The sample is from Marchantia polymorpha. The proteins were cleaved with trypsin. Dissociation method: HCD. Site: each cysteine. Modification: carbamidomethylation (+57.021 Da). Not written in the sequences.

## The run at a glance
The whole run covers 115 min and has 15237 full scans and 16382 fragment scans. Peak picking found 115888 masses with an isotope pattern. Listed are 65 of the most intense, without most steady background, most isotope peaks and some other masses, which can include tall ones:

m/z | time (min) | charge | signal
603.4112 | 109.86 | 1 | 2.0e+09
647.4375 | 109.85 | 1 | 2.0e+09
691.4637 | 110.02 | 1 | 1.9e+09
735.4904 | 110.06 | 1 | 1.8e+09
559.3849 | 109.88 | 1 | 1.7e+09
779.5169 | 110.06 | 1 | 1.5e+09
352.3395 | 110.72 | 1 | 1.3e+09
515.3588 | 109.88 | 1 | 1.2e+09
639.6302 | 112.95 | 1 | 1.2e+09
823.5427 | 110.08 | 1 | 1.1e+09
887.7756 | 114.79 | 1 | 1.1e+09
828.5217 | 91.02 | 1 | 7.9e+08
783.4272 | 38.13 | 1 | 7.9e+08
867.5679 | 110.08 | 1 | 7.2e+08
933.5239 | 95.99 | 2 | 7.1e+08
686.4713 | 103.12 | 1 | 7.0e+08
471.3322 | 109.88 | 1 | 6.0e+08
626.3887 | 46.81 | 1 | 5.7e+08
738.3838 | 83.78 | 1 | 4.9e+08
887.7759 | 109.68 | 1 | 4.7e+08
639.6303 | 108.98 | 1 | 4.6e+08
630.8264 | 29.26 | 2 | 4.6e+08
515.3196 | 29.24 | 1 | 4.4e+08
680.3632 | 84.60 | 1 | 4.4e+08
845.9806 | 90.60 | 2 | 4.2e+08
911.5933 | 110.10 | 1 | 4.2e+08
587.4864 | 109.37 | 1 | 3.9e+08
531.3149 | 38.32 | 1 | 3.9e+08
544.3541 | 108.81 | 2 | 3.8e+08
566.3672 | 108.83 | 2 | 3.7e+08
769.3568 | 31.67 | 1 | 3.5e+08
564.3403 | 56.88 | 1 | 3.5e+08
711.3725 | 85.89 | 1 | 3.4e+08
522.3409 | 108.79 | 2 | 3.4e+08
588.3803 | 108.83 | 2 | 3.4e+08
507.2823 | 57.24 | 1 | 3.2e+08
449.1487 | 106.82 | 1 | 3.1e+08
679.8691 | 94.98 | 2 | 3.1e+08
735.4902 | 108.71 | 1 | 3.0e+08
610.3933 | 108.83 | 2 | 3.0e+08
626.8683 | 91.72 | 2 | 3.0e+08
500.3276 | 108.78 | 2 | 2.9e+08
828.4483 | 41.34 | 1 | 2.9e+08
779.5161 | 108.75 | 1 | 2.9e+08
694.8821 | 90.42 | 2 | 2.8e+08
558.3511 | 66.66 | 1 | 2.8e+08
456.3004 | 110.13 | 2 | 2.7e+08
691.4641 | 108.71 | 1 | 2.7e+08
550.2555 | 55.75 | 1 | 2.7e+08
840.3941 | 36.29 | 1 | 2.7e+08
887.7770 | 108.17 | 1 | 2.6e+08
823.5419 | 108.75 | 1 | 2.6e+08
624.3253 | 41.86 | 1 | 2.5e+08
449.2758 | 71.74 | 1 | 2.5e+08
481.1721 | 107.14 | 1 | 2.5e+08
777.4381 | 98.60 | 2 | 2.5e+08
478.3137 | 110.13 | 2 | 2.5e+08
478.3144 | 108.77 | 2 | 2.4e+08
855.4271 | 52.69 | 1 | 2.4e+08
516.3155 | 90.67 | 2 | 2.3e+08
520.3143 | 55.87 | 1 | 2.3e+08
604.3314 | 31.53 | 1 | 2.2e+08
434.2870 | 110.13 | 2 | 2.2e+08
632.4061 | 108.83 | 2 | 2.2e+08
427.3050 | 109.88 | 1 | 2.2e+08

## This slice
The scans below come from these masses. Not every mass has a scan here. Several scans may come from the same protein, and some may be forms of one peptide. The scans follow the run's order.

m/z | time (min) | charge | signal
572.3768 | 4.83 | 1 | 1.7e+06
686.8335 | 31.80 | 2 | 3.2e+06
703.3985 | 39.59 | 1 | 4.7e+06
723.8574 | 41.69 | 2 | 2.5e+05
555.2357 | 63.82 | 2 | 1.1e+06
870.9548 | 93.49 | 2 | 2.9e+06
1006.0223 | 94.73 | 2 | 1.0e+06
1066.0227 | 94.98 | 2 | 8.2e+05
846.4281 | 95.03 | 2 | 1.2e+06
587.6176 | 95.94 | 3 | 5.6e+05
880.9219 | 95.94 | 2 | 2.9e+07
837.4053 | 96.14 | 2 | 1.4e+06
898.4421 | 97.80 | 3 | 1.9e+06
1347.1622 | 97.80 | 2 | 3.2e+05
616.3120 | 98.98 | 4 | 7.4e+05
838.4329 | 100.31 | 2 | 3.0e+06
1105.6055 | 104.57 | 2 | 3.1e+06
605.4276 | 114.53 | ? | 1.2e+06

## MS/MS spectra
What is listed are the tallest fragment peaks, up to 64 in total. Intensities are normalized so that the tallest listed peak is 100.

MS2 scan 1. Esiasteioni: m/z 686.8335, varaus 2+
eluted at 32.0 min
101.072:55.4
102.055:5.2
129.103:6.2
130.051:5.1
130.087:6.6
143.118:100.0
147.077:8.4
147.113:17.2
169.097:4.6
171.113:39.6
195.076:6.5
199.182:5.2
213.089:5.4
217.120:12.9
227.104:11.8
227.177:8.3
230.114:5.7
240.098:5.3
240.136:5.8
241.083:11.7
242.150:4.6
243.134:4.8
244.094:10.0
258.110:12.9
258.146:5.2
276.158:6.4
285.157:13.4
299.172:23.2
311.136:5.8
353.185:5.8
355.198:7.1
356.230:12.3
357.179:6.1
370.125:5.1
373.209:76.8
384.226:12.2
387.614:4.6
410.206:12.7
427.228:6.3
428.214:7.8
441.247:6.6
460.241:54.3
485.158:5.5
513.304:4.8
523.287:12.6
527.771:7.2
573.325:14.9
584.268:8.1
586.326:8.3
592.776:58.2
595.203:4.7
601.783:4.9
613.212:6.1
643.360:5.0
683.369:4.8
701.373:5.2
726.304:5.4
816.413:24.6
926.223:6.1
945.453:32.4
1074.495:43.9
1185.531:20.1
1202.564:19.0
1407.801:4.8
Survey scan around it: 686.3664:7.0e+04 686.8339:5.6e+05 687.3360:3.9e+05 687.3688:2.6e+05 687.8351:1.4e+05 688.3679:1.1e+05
Best candidate: AVQEEDQLSPEK 99%
Labelled peaks: 143.118 [a2] | 373.209 [y3] | 592.776 [y10-H2O²⁺] | 101.072 [Q immonium] | 460.241 [y4] | 1074.495 [y9] | 171.113 [b2] | 945.453 [y8] | 816.413 [y7] | 299.172 [b3] | 1185.531 [y10-NH3] | 1202.564 [y10] | 147.113 [y1] | 573.325 [y5] | 258.110 [internal QE] | 410.206 [b4-H2O] | 227.104 [internal PE] | 244.094 [internal DQ] | 428.214 [b4] | 355.198 [y3-H2O] | 130.087 [y1-NH3] | 276.158 [y2] | 129.103 [y1-H2O] | 357.179 [internal VQE] | 230.114 [internal QE-CO] | 240.098 [internal QE-H2O] | 102.055 [E immonium] | 258.146 [y2-H2O] | 601.783 [y10²⁺] | 683.369 [y6-H2O] | 242.150 [internal QL]

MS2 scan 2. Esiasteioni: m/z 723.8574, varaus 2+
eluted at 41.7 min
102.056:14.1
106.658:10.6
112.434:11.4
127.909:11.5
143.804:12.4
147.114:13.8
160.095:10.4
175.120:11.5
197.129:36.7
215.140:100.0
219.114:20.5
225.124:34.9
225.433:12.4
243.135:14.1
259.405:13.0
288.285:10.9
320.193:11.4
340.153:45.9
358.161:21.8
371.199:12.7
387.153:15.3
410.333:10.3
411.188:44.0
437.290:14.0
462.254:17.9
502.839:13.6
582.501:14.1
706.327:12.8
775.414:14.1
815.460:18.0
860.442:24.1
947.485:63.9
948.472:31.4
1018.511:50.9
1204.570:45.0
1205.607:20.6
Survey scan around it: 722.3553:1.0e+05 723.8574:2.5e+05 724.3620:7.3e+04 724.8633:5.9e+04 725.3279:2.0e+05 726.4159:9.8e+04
Best candidate: EIDAASNNGIESVK 99%
Labelled peaks: 215.140 [a2] | 947.485 [y9] | 1018.511 [y10] | 340.153 [b3-H2O] | 1204.570 [y12] | 411.188 [b4-H2O] | 225.124 [b2-H2O] | 860.442 [y8] | 358.161 [b3] | 462.254 [y4] | 243.135 [b2] | 102.056 [a1] | 147.114 [y1]

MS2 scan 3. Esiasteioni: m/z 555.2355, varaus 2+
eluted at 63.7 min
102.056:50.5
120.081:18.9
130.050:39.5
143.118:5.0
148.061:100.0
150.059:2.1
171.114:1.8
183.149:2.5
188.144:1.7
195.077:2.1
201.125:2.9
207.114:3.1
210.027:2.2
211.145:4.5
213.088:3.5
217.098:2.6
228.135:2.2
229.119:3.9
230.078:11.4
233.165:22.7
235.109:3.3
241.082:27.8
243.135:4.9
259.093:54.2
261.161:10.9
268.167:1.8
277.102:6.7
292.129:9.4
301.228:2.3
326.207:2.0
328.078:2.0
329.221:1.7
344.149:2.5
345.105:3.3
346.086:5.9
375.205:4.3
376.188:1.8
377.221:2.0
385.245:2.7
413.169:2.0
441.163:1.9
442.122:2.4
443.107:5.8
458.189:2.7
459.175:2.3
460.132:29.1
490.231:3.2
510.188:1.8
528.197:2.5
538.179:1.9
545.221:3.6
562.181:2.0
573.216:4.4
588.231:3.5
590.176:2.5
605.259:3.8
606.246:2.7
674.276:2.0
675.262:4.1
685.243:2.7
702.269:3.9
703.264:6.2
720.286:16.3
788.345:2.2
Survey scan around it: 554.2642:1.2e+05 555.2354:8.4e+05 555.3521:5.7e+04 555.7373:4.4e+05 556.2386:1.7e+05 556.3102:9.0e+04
Best candidate: FINDDDIEE 99%
Labelled peaks: 148.061 [y1] | 259.093 [y2-H2O] | 102.056 [E immonium] | 130.050 [y1-H2O] | 460.132 [internal NDDD] | 233.165 [a2] | 120.081 [F immonium] | 720.286 [b6] | 230.078 [internal ND] | 261.161 [b2] | 277.102 [y2] | 703.264 [b6-NH3] | 346.086 [internal DDD] | 243.135 [internal IE] | 375.205 [b3] | 702.269 [b6-H2O] | 229.119 [internal DI] | 605.259 [b5] | 588.231 [b5-NH3] | 345.105 [internal NDD] | 490.231 [b4] | 201.125 [internal DI-CO] | 458.189 [internal INDD] | 344.149 [internal DDI] | 459.175 [internal DDDI] | 228.135 [internal IN]

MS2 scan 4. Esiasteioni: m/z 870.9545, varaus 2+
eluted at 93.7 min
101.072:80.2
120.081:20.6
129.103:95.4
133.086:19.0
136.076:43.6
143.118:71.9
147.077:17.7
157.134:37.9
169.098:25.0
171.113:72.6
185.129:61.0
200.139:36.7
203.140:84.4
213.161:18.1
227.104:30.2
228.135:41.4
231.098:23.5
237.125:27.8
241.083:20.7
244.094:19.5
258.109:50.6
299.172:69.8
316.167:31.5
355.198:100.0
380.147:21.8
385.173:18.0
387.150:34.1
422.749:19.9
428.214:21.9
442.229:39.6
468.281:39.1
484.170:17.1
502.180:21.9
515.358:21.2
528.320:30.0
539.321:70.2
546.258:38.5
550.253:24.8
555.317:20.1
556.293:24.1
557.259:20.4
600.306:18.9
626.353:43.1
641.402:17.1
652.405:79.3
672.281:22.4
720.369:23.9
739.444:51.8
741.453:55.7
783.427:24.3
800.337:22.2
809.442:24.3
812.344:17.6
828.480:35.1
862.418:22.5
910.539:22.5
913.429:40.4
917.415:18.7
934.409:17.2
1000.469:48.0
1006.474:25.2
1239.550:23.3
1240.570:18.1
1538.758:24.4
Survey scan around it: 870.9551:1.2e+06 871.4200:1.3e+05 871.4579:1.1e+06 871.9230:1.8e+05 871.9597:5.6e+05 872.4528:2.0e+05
Against scan 1, the neutral mass is about 368.24 Da heavier. The peaks in common include scan 1's b2, b3 and b4. Moved by the same mass: scan 1's y1 to 515.358 (y5 here), y3 to 741.453 (y7 here), y4 to 828.480 (y8 here).
Best candidate: AVQEEDQLSPEKLAIA 99%
Labelled peaks: 355.198 [internal PEK] | 203.140 [y2] | 101.072 [Q immonium] | 652.405 [internal PEKLAI] | 171.113 [b2] | 143.118 [a2] | 539.321 [internal PEKLA] | 299.172 [b3] | 185.129 [y2-H2O] | 741.453 [y7] | 1000.469 [b9] | 913.429 [b8] | 442.229 [internal SPEK] | 468.281 [internal PEKL] | 828.480 [y8] | 387.150 [internal QEE] | 1538.758 [b14] | 672.281 [b6] | 800.337 [b7] | 428.214 [b4] | 502.180 [internal QEED] | 515.358 [y5] | 557.259 [b5]

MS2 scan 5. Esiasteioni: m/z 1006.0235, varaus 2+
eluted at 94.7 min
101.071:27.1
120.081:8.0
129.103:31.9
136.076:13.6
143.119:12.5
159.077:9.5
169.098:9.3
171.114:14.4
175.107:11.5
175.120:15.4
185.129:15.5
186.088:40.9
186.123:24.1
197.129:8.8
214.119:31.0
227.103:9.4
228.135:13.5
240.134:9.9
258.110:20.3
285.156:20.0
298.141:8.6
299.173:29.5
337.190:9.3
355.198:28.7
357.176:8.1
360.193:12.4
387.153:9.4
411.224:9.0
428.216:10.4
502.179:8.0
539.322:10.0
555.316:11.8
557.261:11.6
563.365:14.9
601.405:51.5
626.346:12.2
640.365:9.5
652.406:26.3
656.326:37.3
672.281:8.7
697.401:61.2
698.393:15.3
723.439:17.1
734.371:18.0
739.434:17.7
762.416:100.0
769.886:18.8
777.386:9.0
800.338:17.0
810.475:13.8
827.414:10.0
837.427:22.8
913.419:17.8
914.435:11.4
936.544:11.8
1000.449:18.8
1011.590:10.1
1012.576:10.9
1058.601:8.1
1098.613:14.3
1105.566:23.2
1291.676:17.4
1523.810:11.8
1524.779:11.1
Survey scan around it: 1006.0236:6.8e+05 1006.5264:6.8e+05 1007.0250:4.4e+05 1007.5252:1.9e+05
Compared with scan 4, the neutral mass is about 270.14 Da heavier. Shared peaks include that scan's b2, b3, b4, b5, b6, b7, b8 and b9. Moved by the same mass: scan 4's y7 to 1011.590 (y10 here), y8 to 1098.613 (y11 here).
Best candidate: AVQEEDQLSPEKLAIANVG 99%
Labelled peaks: 299.173 [b3] | 355.198 [internal PEK] | 101.071 [Q immonium] | 652.406 [internal PEKLAI] | 285.156 [internal ANV] | 1000.449 [b9] | 769.886 [b14²⁺] | 734.371 [b13²⁺] | 913.419 [b8] | 800.338 [b7] | 171.114 [b2] | 1098.613 [y11] | 143.119 [a2] | 360.193 [y4] | 557.261 [b5] | 175.107 [y2] | 428.216 [b4] | 1011.590 [y10] | 539.322 [internal PEKLA] | 640.365 [y7-NH3] | 387.153 [internal QEE] | 672.281 [b6] | 357.176 [internal VQE] | 502.179 [internal QEED]

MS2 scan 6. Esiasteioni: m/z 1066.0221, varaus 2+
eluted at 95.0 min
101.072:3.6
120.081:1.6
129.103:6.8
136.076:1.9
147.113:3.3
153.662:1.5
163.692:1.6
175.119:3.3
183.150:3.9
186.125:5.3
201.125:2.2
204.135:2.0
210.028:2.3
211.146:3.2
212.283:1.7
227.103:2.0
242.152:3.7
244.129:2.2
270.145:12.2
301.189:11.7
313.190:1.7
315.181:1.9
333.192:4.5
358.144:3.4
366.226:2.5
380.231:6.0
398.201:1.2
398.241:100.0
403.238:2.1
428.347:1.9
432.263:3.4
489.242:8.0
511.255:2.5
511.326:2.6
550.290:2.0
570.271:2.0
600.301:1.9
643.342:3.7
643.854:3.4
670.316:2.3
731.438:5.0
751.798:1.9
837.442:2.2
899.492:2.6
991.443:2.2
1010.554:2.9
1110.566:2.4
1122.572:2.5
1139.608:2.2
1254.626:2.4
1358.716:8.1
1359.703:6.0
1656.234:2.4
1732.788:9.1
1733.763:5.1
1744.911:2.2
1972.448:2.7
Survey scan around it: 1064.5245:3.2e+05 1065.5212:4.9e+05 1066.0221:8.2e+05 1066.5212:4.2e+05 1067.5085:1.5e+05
Best candidate: GKFVDDDVDEANTGGVIPPGK isolated at M+1 99%
Labelled peaks: 398.241 [y4] | 301.189 [y3] | 1732.788 [b17] | 129.103 [y1-H2O] | 380.231 [y4-H2O] | 186.125 [b2] | 333.192 [b3] | 183.150 [internal IP-CO] | 432.263 [b4] | 147.113 [y1] | 211.146 [internal IP] | 1010.554 [y11] | 511.326 [y5] | 1122.572 [y12-NH3] | 1254.626 [y13] | 1139.608 [y12] | 991.443 [b9] | 204.135 [y2] | 315.181 [b3-H2O] | 120.081 [F immonium]

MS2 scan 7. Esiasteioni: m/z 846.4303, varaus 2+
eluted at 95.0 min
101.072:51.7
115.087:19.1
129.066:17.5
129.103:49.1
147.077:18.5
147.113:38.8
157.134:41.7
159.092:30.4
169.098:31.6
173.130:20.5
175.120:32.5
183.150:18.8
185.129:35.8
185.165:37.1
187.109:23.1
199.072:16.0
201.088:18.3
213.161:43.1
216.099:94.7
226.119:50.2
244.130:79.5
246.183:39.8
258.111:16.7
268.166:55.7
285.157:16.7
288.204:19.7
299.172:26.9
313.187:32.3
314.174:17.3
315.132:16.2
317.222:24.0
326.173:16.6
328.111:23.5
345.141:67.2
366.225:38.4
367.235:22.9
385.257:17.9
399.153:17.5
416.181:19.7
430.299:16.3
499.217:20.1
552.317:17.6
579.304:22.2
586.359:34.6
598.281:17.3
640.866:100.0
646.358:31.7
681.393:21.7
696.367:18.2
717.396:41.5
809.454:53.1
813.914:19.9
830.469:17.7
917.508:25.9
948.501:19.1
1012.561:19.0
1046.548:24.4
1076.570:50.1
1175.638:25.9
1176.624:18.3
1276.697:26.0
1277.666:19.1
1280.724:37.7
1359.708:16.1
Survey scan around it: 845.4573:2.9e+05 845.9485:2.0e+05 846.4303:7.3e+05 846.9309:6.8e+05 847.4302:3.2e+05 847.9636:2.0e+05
Best candidate: TNEATVQEM(+15.99)LELAVK 99%
Labelled peaks: 216.099 [b2] | 345.141 [b3] | 101.072 [Q immonium] | 1076.570 [y9] | 129.103 [y1-H2O] | 246.183 [y2] | 147.113 [y1] | 1276.697 [y11] | 1175.638 [y10] | 317.222 [y3] | 328.111 [b3-NH3] | 499.217 [b5-H2O] | 416.181 [b4] | 948.501 [y8] | 399.153 [b4-NH3] | 598.281 [b6-H2O] | 314.174 [internal ELA] | 430.299 [y4] | 315.132 [internal NEA] | 199.072 [b2-NH3]

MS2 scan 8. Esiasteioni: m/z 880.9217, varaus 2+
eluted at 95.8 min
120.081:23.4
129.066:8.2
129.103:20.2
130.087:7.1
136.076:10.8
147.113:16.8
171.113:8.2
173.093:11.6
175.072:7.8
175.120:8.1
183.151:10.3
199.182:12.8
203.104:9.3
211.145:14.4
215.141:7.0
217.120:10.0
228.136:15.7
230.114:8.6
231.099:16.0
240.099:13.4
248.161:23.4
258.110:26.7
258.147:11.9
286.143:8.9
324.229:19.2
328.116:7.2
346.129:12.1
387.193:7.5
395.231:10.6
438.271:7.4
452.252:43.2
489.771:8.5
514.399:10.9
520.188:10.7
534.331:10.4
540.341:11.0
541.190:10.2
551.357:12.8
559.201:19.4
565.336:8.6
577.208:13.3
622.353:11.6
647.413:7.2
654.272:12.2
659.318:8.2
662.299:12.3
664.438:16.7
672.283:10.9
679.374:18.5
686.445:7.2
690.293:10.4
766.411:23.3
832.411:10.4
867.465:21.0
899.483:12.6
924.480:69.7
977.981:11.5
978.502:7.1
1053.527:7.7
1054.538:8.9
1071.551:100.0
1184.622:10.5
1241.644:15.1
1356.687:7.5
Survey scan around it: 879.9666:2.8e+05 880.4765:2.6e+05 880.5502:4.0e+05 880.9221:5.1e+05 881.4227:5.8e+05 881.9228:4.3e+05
Best candidate: SSTEDGIFGTSGGIGFTK 99%
Labelled peaks: 1071.551 [y11] | 924.480 [y10] | 452.252 [y4] | 258.110 [b3-H2O] | 120.081 [F immonium] | 248.161 [y2] | 766.411 [y8] | 867.465 [y9] | 129.103 [y1-H2O] | 559.201 [b6-H2O] | 679.374 [y7] | 147.113 [y1] | 231.099 [internal TE] | 228.136 [internal GGI] | 1241.644 [y13] | 577.208 [b6] | 662.299 [a7] | 622.353 [y6] | 672.283 [b7-H2O] | 520.188 [b5] | 395.231 [y3] | 1184.622 [y12] | 690.293 [b7] | 203.104 [internal TE-CO] | 1054.538 [y11-NH3] | 565.336 [y5] | 171.113 [internal GI] | 175.072 [b2] | 1053.527 [y11-H2O] | 1356.687 [y14] | 130.087 [y1-NH3]

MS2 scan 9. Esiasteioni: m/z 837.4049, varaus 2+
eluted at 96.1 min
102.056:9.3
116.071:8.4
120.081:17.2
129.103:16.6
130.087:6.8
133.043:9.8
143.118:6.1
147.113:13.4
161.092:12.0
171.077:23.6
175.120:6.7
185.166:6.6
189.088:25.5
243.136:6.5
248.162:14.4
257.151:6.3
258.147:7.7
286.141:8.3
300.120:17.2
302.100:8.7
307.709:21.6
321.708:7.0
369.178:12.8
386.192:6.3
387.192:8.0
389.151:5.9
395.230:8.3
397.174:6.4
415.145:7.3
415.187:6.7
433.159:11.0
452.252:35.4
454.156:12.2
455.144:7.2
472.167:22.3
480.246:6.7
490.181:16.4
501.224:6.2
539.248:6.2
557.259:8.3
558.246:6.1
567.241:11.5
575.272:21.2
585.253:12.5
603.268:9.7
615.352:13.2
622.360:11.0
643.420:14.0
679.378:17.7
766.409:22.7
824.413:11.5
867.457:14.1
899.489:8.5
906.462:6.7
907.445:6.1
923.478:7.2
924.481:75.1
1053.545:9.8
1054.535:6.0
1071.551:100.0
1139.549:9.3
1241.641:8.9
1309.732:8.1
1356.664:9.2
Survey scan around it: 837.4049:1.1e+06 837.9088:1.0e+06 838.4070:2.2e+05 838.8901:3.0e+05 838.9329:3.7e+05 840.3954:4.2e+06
Against scan 8, the neutral mass is about 87.03 Da lighter. Shared peaks include that scan's y4, y6, y7, y8, y9, y10, y11 and y13. Shifted by that mass: that scan's b5 to 433.159 (b4 here), b6 to 490.181 (b5 here), b7 to 603.268 (b6 here).
Best candidate: STEDGIFGTSGGIGFTK 99%
Labelled peaks: 1071.551 [y11] | 924.481 [y10] | 452.252 [y4] | 189.088 [b2] | 171.077 [b2-H2O] | 766.409 [y8] | 472.167 [b5-H2O] | 575.272 [a6] | 679.378 [y7] | 120.081 [F immonium] | 300.120 [b3-H2O] | 129.103 [y1-H2O] | 490.181 [b5] | 248.162 [y2] | 867.457 [y9] | 147.113 [y1] | 585.253 [b6-H2O] | 161.092 [a2] | 433.159 [b4] | 622.360 [y6] | 1053.545 [y11-H2O] | 603.268 [b6] | 102.056 [E immonium] | 1241.641 [y13] | 302.100 [internal EDG] | 286.141 [internal DGI] | 395.230 [y3] | 415.145 [b4-H2O] | 130.087 [y1-NH3] | 906.462 [y10-H2O] | 415.187 [internal EDGI] | 907.445 [y10-NH3] | 1054.535 [y11-NH3]

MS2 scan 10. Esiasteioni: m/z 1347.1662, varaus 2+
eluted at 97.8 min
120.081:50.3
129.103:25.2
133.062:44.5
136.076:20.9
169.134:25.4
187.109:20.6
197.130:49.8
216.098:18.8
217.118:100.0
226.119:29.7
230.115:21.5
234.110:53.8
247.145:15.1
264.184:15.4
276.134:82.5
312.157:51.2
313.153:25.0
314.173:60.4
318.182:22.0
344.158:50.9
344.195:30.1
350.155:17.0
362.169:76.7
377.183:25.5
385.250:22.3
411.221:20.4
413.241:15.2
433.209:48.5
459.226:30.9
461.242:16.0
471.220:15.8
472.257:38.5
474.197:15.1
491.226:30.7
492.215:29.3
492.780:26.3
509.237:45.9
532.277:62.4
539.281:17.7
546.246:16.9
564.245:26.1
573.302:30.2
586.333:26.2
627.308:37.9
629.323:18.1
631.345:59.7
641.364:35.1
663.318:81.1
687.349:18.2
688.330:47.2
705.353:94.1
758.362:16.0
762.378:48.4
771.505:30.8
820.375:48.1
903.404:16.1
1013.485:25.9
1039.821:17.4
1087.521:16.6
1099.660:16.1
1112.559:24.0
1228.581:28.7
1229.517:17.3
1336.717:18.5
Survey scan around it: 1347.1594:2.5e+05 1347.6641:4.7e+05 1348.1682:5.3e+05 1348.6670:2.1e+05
Best candidate: VVDVFAMPQSGTGVSVEAVDPVFQTN 90%
Labelled peaks: 705.353 [y6] | 362.169 [y3] | 314.173 [b3] | 631.345 [b6] | 234.110 [y2] | 312.157 [internal VDP] | 344.158 [y3-H2O] | 120.081 [F immonium] | 433.209 [internal DVFA] | 762.378 [b7] | 820.375 [y7] | 688.330 [y6-NH3] | 509.237 [y4] | 133.062 [y1] | 472.257 [internal PVFQ] | 459.226 [internal DPVF] | 491.226 [y4-H2O] | 573.302 [internal PVFQT] | 492.215 [y4-NH3] | 377.183 [internal FQT] | 313.153 [internal PQS] | 318.182 [internal VFA] | 216.098 [y2-H2O] | 687.349 [y6-H2O] | 350.155 [internal FAM] | 461.242 [internal VDVF] | 471.220 [internal PQSGT] | 413.241 [b4]

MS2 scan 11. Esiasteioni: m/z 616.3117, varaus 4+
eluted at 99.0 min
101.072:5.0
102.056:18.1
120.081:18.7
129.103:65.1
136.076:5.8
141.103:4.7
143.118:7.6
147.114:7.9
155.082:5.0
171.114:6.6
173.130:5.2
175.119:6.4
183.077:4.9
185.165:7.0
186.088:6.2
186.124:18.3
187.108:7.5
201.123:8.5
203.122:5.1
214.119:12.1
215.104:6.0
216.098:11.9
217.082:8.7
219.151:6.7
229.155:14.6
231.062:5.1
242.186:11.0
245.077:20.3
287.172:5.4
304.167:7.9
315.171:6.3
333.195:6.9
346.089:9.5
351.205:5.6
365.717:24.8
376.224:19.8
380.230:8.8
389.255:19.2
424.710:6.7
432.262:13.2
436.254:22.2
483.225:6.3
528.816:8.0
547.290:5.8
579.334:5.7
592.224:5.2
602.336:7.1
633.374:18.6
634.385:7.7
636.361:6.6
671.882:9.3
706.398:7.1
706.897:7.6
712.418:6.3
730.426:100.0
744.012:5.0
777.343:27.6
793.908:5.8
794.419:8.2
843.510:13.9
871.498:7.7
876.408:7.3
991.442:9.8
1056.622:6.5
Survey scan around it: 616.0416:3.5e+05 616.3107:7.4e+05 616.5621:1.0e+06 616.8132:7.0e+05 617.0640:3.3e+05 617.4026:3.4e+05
Best candidate: GKFVDDDVDEANTGGVIPPGKGFK 99%
Labelled peaks: 730.426 [y7] | 129.103 [y1-H2O] | 777.343 [b7] | 365.717 [y7²⁺] | 245.077 [internal DE] | 120.081 [F immonium] | 633.374 [y6] | 186.124 [b2] | 102.056 [E immonium] | 843.510 [y8] | 432.262 [b4] | 214.119 [internal GGV] | 216.098 [internal NT] | 991.442 [b9] | 346.089 [internal DDD] | 671.882 [y14²⁺] | 380.230 [internal PPGK] | 217.082 [internal DE-CO] | 528.816 [y11²⁺] | 147.114 [y1] | 187.108 [internal VD-CO] | 876.408 [b8] | 333.195 [b3] | 636.361 [y13²⁺] | 1056.622 [y11] | 186.088 [internal AN] | 215.104 [internal VD] | 547.290 [b5] | 793.908 [y16²⁺] | 579.334 [y12²⁺] | 351.205 [y3] | 231.062 [internal DD] | 155.082 [internal PG]

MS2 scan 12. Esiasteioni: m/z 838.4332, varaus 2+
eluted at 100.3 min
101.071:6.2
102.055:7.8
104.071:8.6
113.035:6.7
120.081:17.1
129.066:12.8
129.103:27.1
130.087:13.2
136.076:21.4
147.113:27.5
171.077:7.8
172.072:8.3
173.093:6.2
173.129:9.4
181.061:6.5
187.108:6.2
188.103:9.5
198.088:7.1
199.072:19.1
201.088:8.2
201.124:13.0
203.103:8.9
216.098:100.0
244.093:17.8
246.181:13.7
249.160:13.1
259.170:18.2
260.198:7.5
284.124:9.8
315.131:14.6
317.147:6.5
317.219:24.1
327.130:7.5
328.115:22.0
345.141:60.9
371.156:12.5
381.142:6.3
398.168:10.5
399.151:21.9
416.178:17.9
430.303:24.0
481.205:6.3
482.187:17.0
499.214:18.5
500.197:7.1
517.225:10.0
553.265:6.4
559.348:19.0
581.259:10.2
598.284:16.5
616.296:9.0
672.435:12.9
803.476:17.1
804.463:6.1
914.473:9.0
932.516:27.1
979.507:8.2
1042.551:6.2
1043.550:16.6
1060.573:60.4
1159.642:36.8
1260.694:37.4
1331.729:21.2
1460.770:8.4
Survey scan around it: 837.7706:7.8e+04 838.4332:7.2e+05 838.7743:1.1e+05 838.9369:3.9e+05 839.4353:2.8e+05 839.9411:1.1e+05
Relative to scan 7, the neutral mass is about 15.99 Da lighter. Shared peaks include scan 7's b2, b3, b4, y1, y2, y3 and y4. Moved by the same mass: that scan's y8 to 932.516, y9 to 1060.573, y10 to 1159.642, y11 to 1260.694.
Best candidate: TNEATVQEMLELAVK 99%
Labelled peaks: 216.098 [b2] | 345.141 [b3] | 1060.573 [y9] | 1260.694 [y11] | 1159.642 [y10] | 147.113 [y1] | 932.516 [y8] | 129.103 [y1-H2O] | 317.219 [y3] | 430.303 [y4] | 328.115 [b3-NH3] | 399.151 [b4-NH3] | 1331.729 [y12] | 199.072 [b2-NH3] | 559.348 [y5] | 499.214 [b5-H2O] | 416.178 [b4] | 244.093 [internal NE] | 803.476 [y7] | 1043.550 [y9-NH3] | 598.284 [b6-H2O] | 315.131 [internal NEA] | 246.181 [y2] | 130.087 [y1-NH3] | 201.124 [internal TV] | 672.435 [y6] | 398.168 [b4-H2O] | 517.225 [b5] | 188.103 [a2] | 173.129 [internal TV-CO] | 616.296 [b6] | 1460.770 [y13] | 201.088 [internal EA] | 102.055 [E immonium] | 327.130 [b3-H2O] | 198.088 [b2-H2O] | 500.197 [b5-NH3] | 317.147 [a3] | 101.071 [Q immonium] | 173.093 [internal AT]

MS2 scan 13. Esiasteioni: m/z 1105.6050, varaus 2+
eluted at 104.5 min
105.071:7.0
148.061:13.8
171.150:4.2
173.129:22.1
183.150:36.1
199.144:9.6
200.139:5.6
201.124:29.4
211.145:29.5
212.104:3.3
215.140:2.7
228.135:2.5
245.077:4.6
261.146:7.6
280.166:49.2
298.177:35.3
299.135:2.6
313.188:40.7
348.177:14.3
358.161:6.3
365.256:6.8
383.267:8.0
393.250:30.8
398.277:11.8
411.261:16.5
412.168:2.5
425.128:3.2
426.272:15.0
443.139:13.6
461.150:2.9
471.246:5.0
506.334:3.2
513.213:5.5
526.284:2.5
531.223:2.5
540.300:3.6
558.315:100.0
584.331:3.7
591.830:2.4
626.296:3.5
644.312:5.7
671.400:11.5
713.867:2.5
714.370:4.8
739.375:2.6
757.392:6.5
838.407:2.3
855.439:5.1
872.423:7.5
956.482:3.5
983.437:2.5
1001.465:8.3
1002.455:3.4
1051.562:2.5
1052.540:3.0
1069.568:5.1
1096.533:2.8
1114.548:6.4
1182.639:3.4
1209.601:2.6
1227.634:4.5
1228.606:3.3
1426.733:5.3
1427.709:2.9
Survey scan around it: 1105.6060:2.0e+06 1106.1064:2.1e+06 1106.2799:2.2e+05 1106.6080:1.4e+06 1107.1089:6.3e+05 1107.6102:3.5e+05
Best candidate: VVNIPNSMTILDELLPISIE 99%
Labelled peaks: 558.315 [y5] | 280.166 [internal PIS-H2O] | 313.188 [b3] | 298.177 [internal PIS] | 411.261 [internal LPIS] | 426.272 [b4] | 348.177 [y3] | 148.061 [y1] | 398.277 [a4] | 671.400 [y6] | 199.144 [b2] | 261.146 [y2] | 358.161 [internal LDE] | 644.312 [internal PNSMTI] | 1426.733 [b13] | 855.439 [b8] | 1069.568 [b10] | 471.246 [internal ILDE] | 171.150 [a2] | 540.300 [y5-H2O] | 956.482 [b9] | 1052.540 [b10-NH3] | 299.135 [internal PNS] | 1051.562 [b10-H2O] | 531.223 [internal PNSMT] | 838.407 [b8-NH3]

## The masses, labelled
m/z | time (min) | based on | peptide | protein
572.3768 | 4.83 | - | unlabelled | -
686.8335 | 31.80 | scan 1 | AVQEEDQLSPEK | MPN domain-containing protein (A0A176WMZ9)
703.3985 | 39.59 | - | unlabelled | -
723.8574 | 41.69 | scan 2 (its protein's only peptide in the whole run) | EIDAASNNGIESVK | AAA+ ATPase domain-containing protein (A0AAF6APL1) (rests on one peptide)
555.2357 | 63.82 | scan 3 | FINDDDIEE | Uncharacterized protein (A0A176WDR9)
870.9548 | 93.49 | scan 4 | AVQEEDQLSPEKLAIA | MPN domain-containing protein (A0A176WMZ9)
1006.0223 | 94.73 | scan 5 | AVQEEDQLSPEKLAIANVG | MPN domain-containing protein (A0A176WMZ9)
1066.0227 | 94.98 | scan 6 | GKFVDDDVDEANTGGVIPPGK isolated at M+1 | Uncharacterized protein (A0A176WDR9)
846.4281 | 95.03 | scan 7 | TNEATVQEM(+15.99)LELAVK | a variant or close relative of MPN domain-containing protein (A0A176WMZ9)
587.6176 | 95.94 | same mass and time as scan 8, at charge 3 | SSTEDGIFGTSGGIGFTK | Uncharacterized protein (A0A176WDR9)
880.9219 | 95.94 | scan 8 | SSTEDGIFGTSGGIGFTK | Uncharacterized protein (A0A176WDR9)
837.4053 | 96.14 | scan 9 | STEDGIFGTSGGIGFTK | Uncharacterized protein (A0A176WDR9)
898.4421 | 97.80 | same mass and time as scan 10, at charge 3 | VVDVFAMPQSGTGVSVEAVDPVFQTN | MPN domain-containing protein (A0A176WMZ9)
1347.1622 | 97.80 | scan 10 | VVDVFAMPQSGTGVSVEAVDPVFQTN | MPN domain-containing protein (A0A176WMZ9)
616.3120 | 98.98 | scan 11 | GKFVDDDVDEANTGGVIPPGKGFK | Uncharacterized protein (A0A176WDR9)
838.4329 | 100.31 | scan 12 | TNEATVQEMLELAVK | a variant or close relative of MPN domain-containing protein (A0A176WMZ9)
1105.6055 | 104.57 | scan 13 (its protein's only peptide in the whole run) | VVNIPNSMTILDELLPISIE | RmlD-like substrate binding domain-containing protein (A0A176VK98) (rests on one peptide)
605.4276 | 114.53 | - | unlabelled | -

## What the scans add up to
- Scans 1, 4, 5, 7, 10 and 12: 5 peptides of MPN domain-containing protein (AXG93_4142s1060, A0A176WMZ9) or of its close relatives.
- Scans 3, 6, 8, 9 and 11: 5 peptides of Uncharacterized protein (AXG93_424s1050, A0A176WDR9). These scans cover residues 85-102, 168-191 and 273-281 of its 281 residues.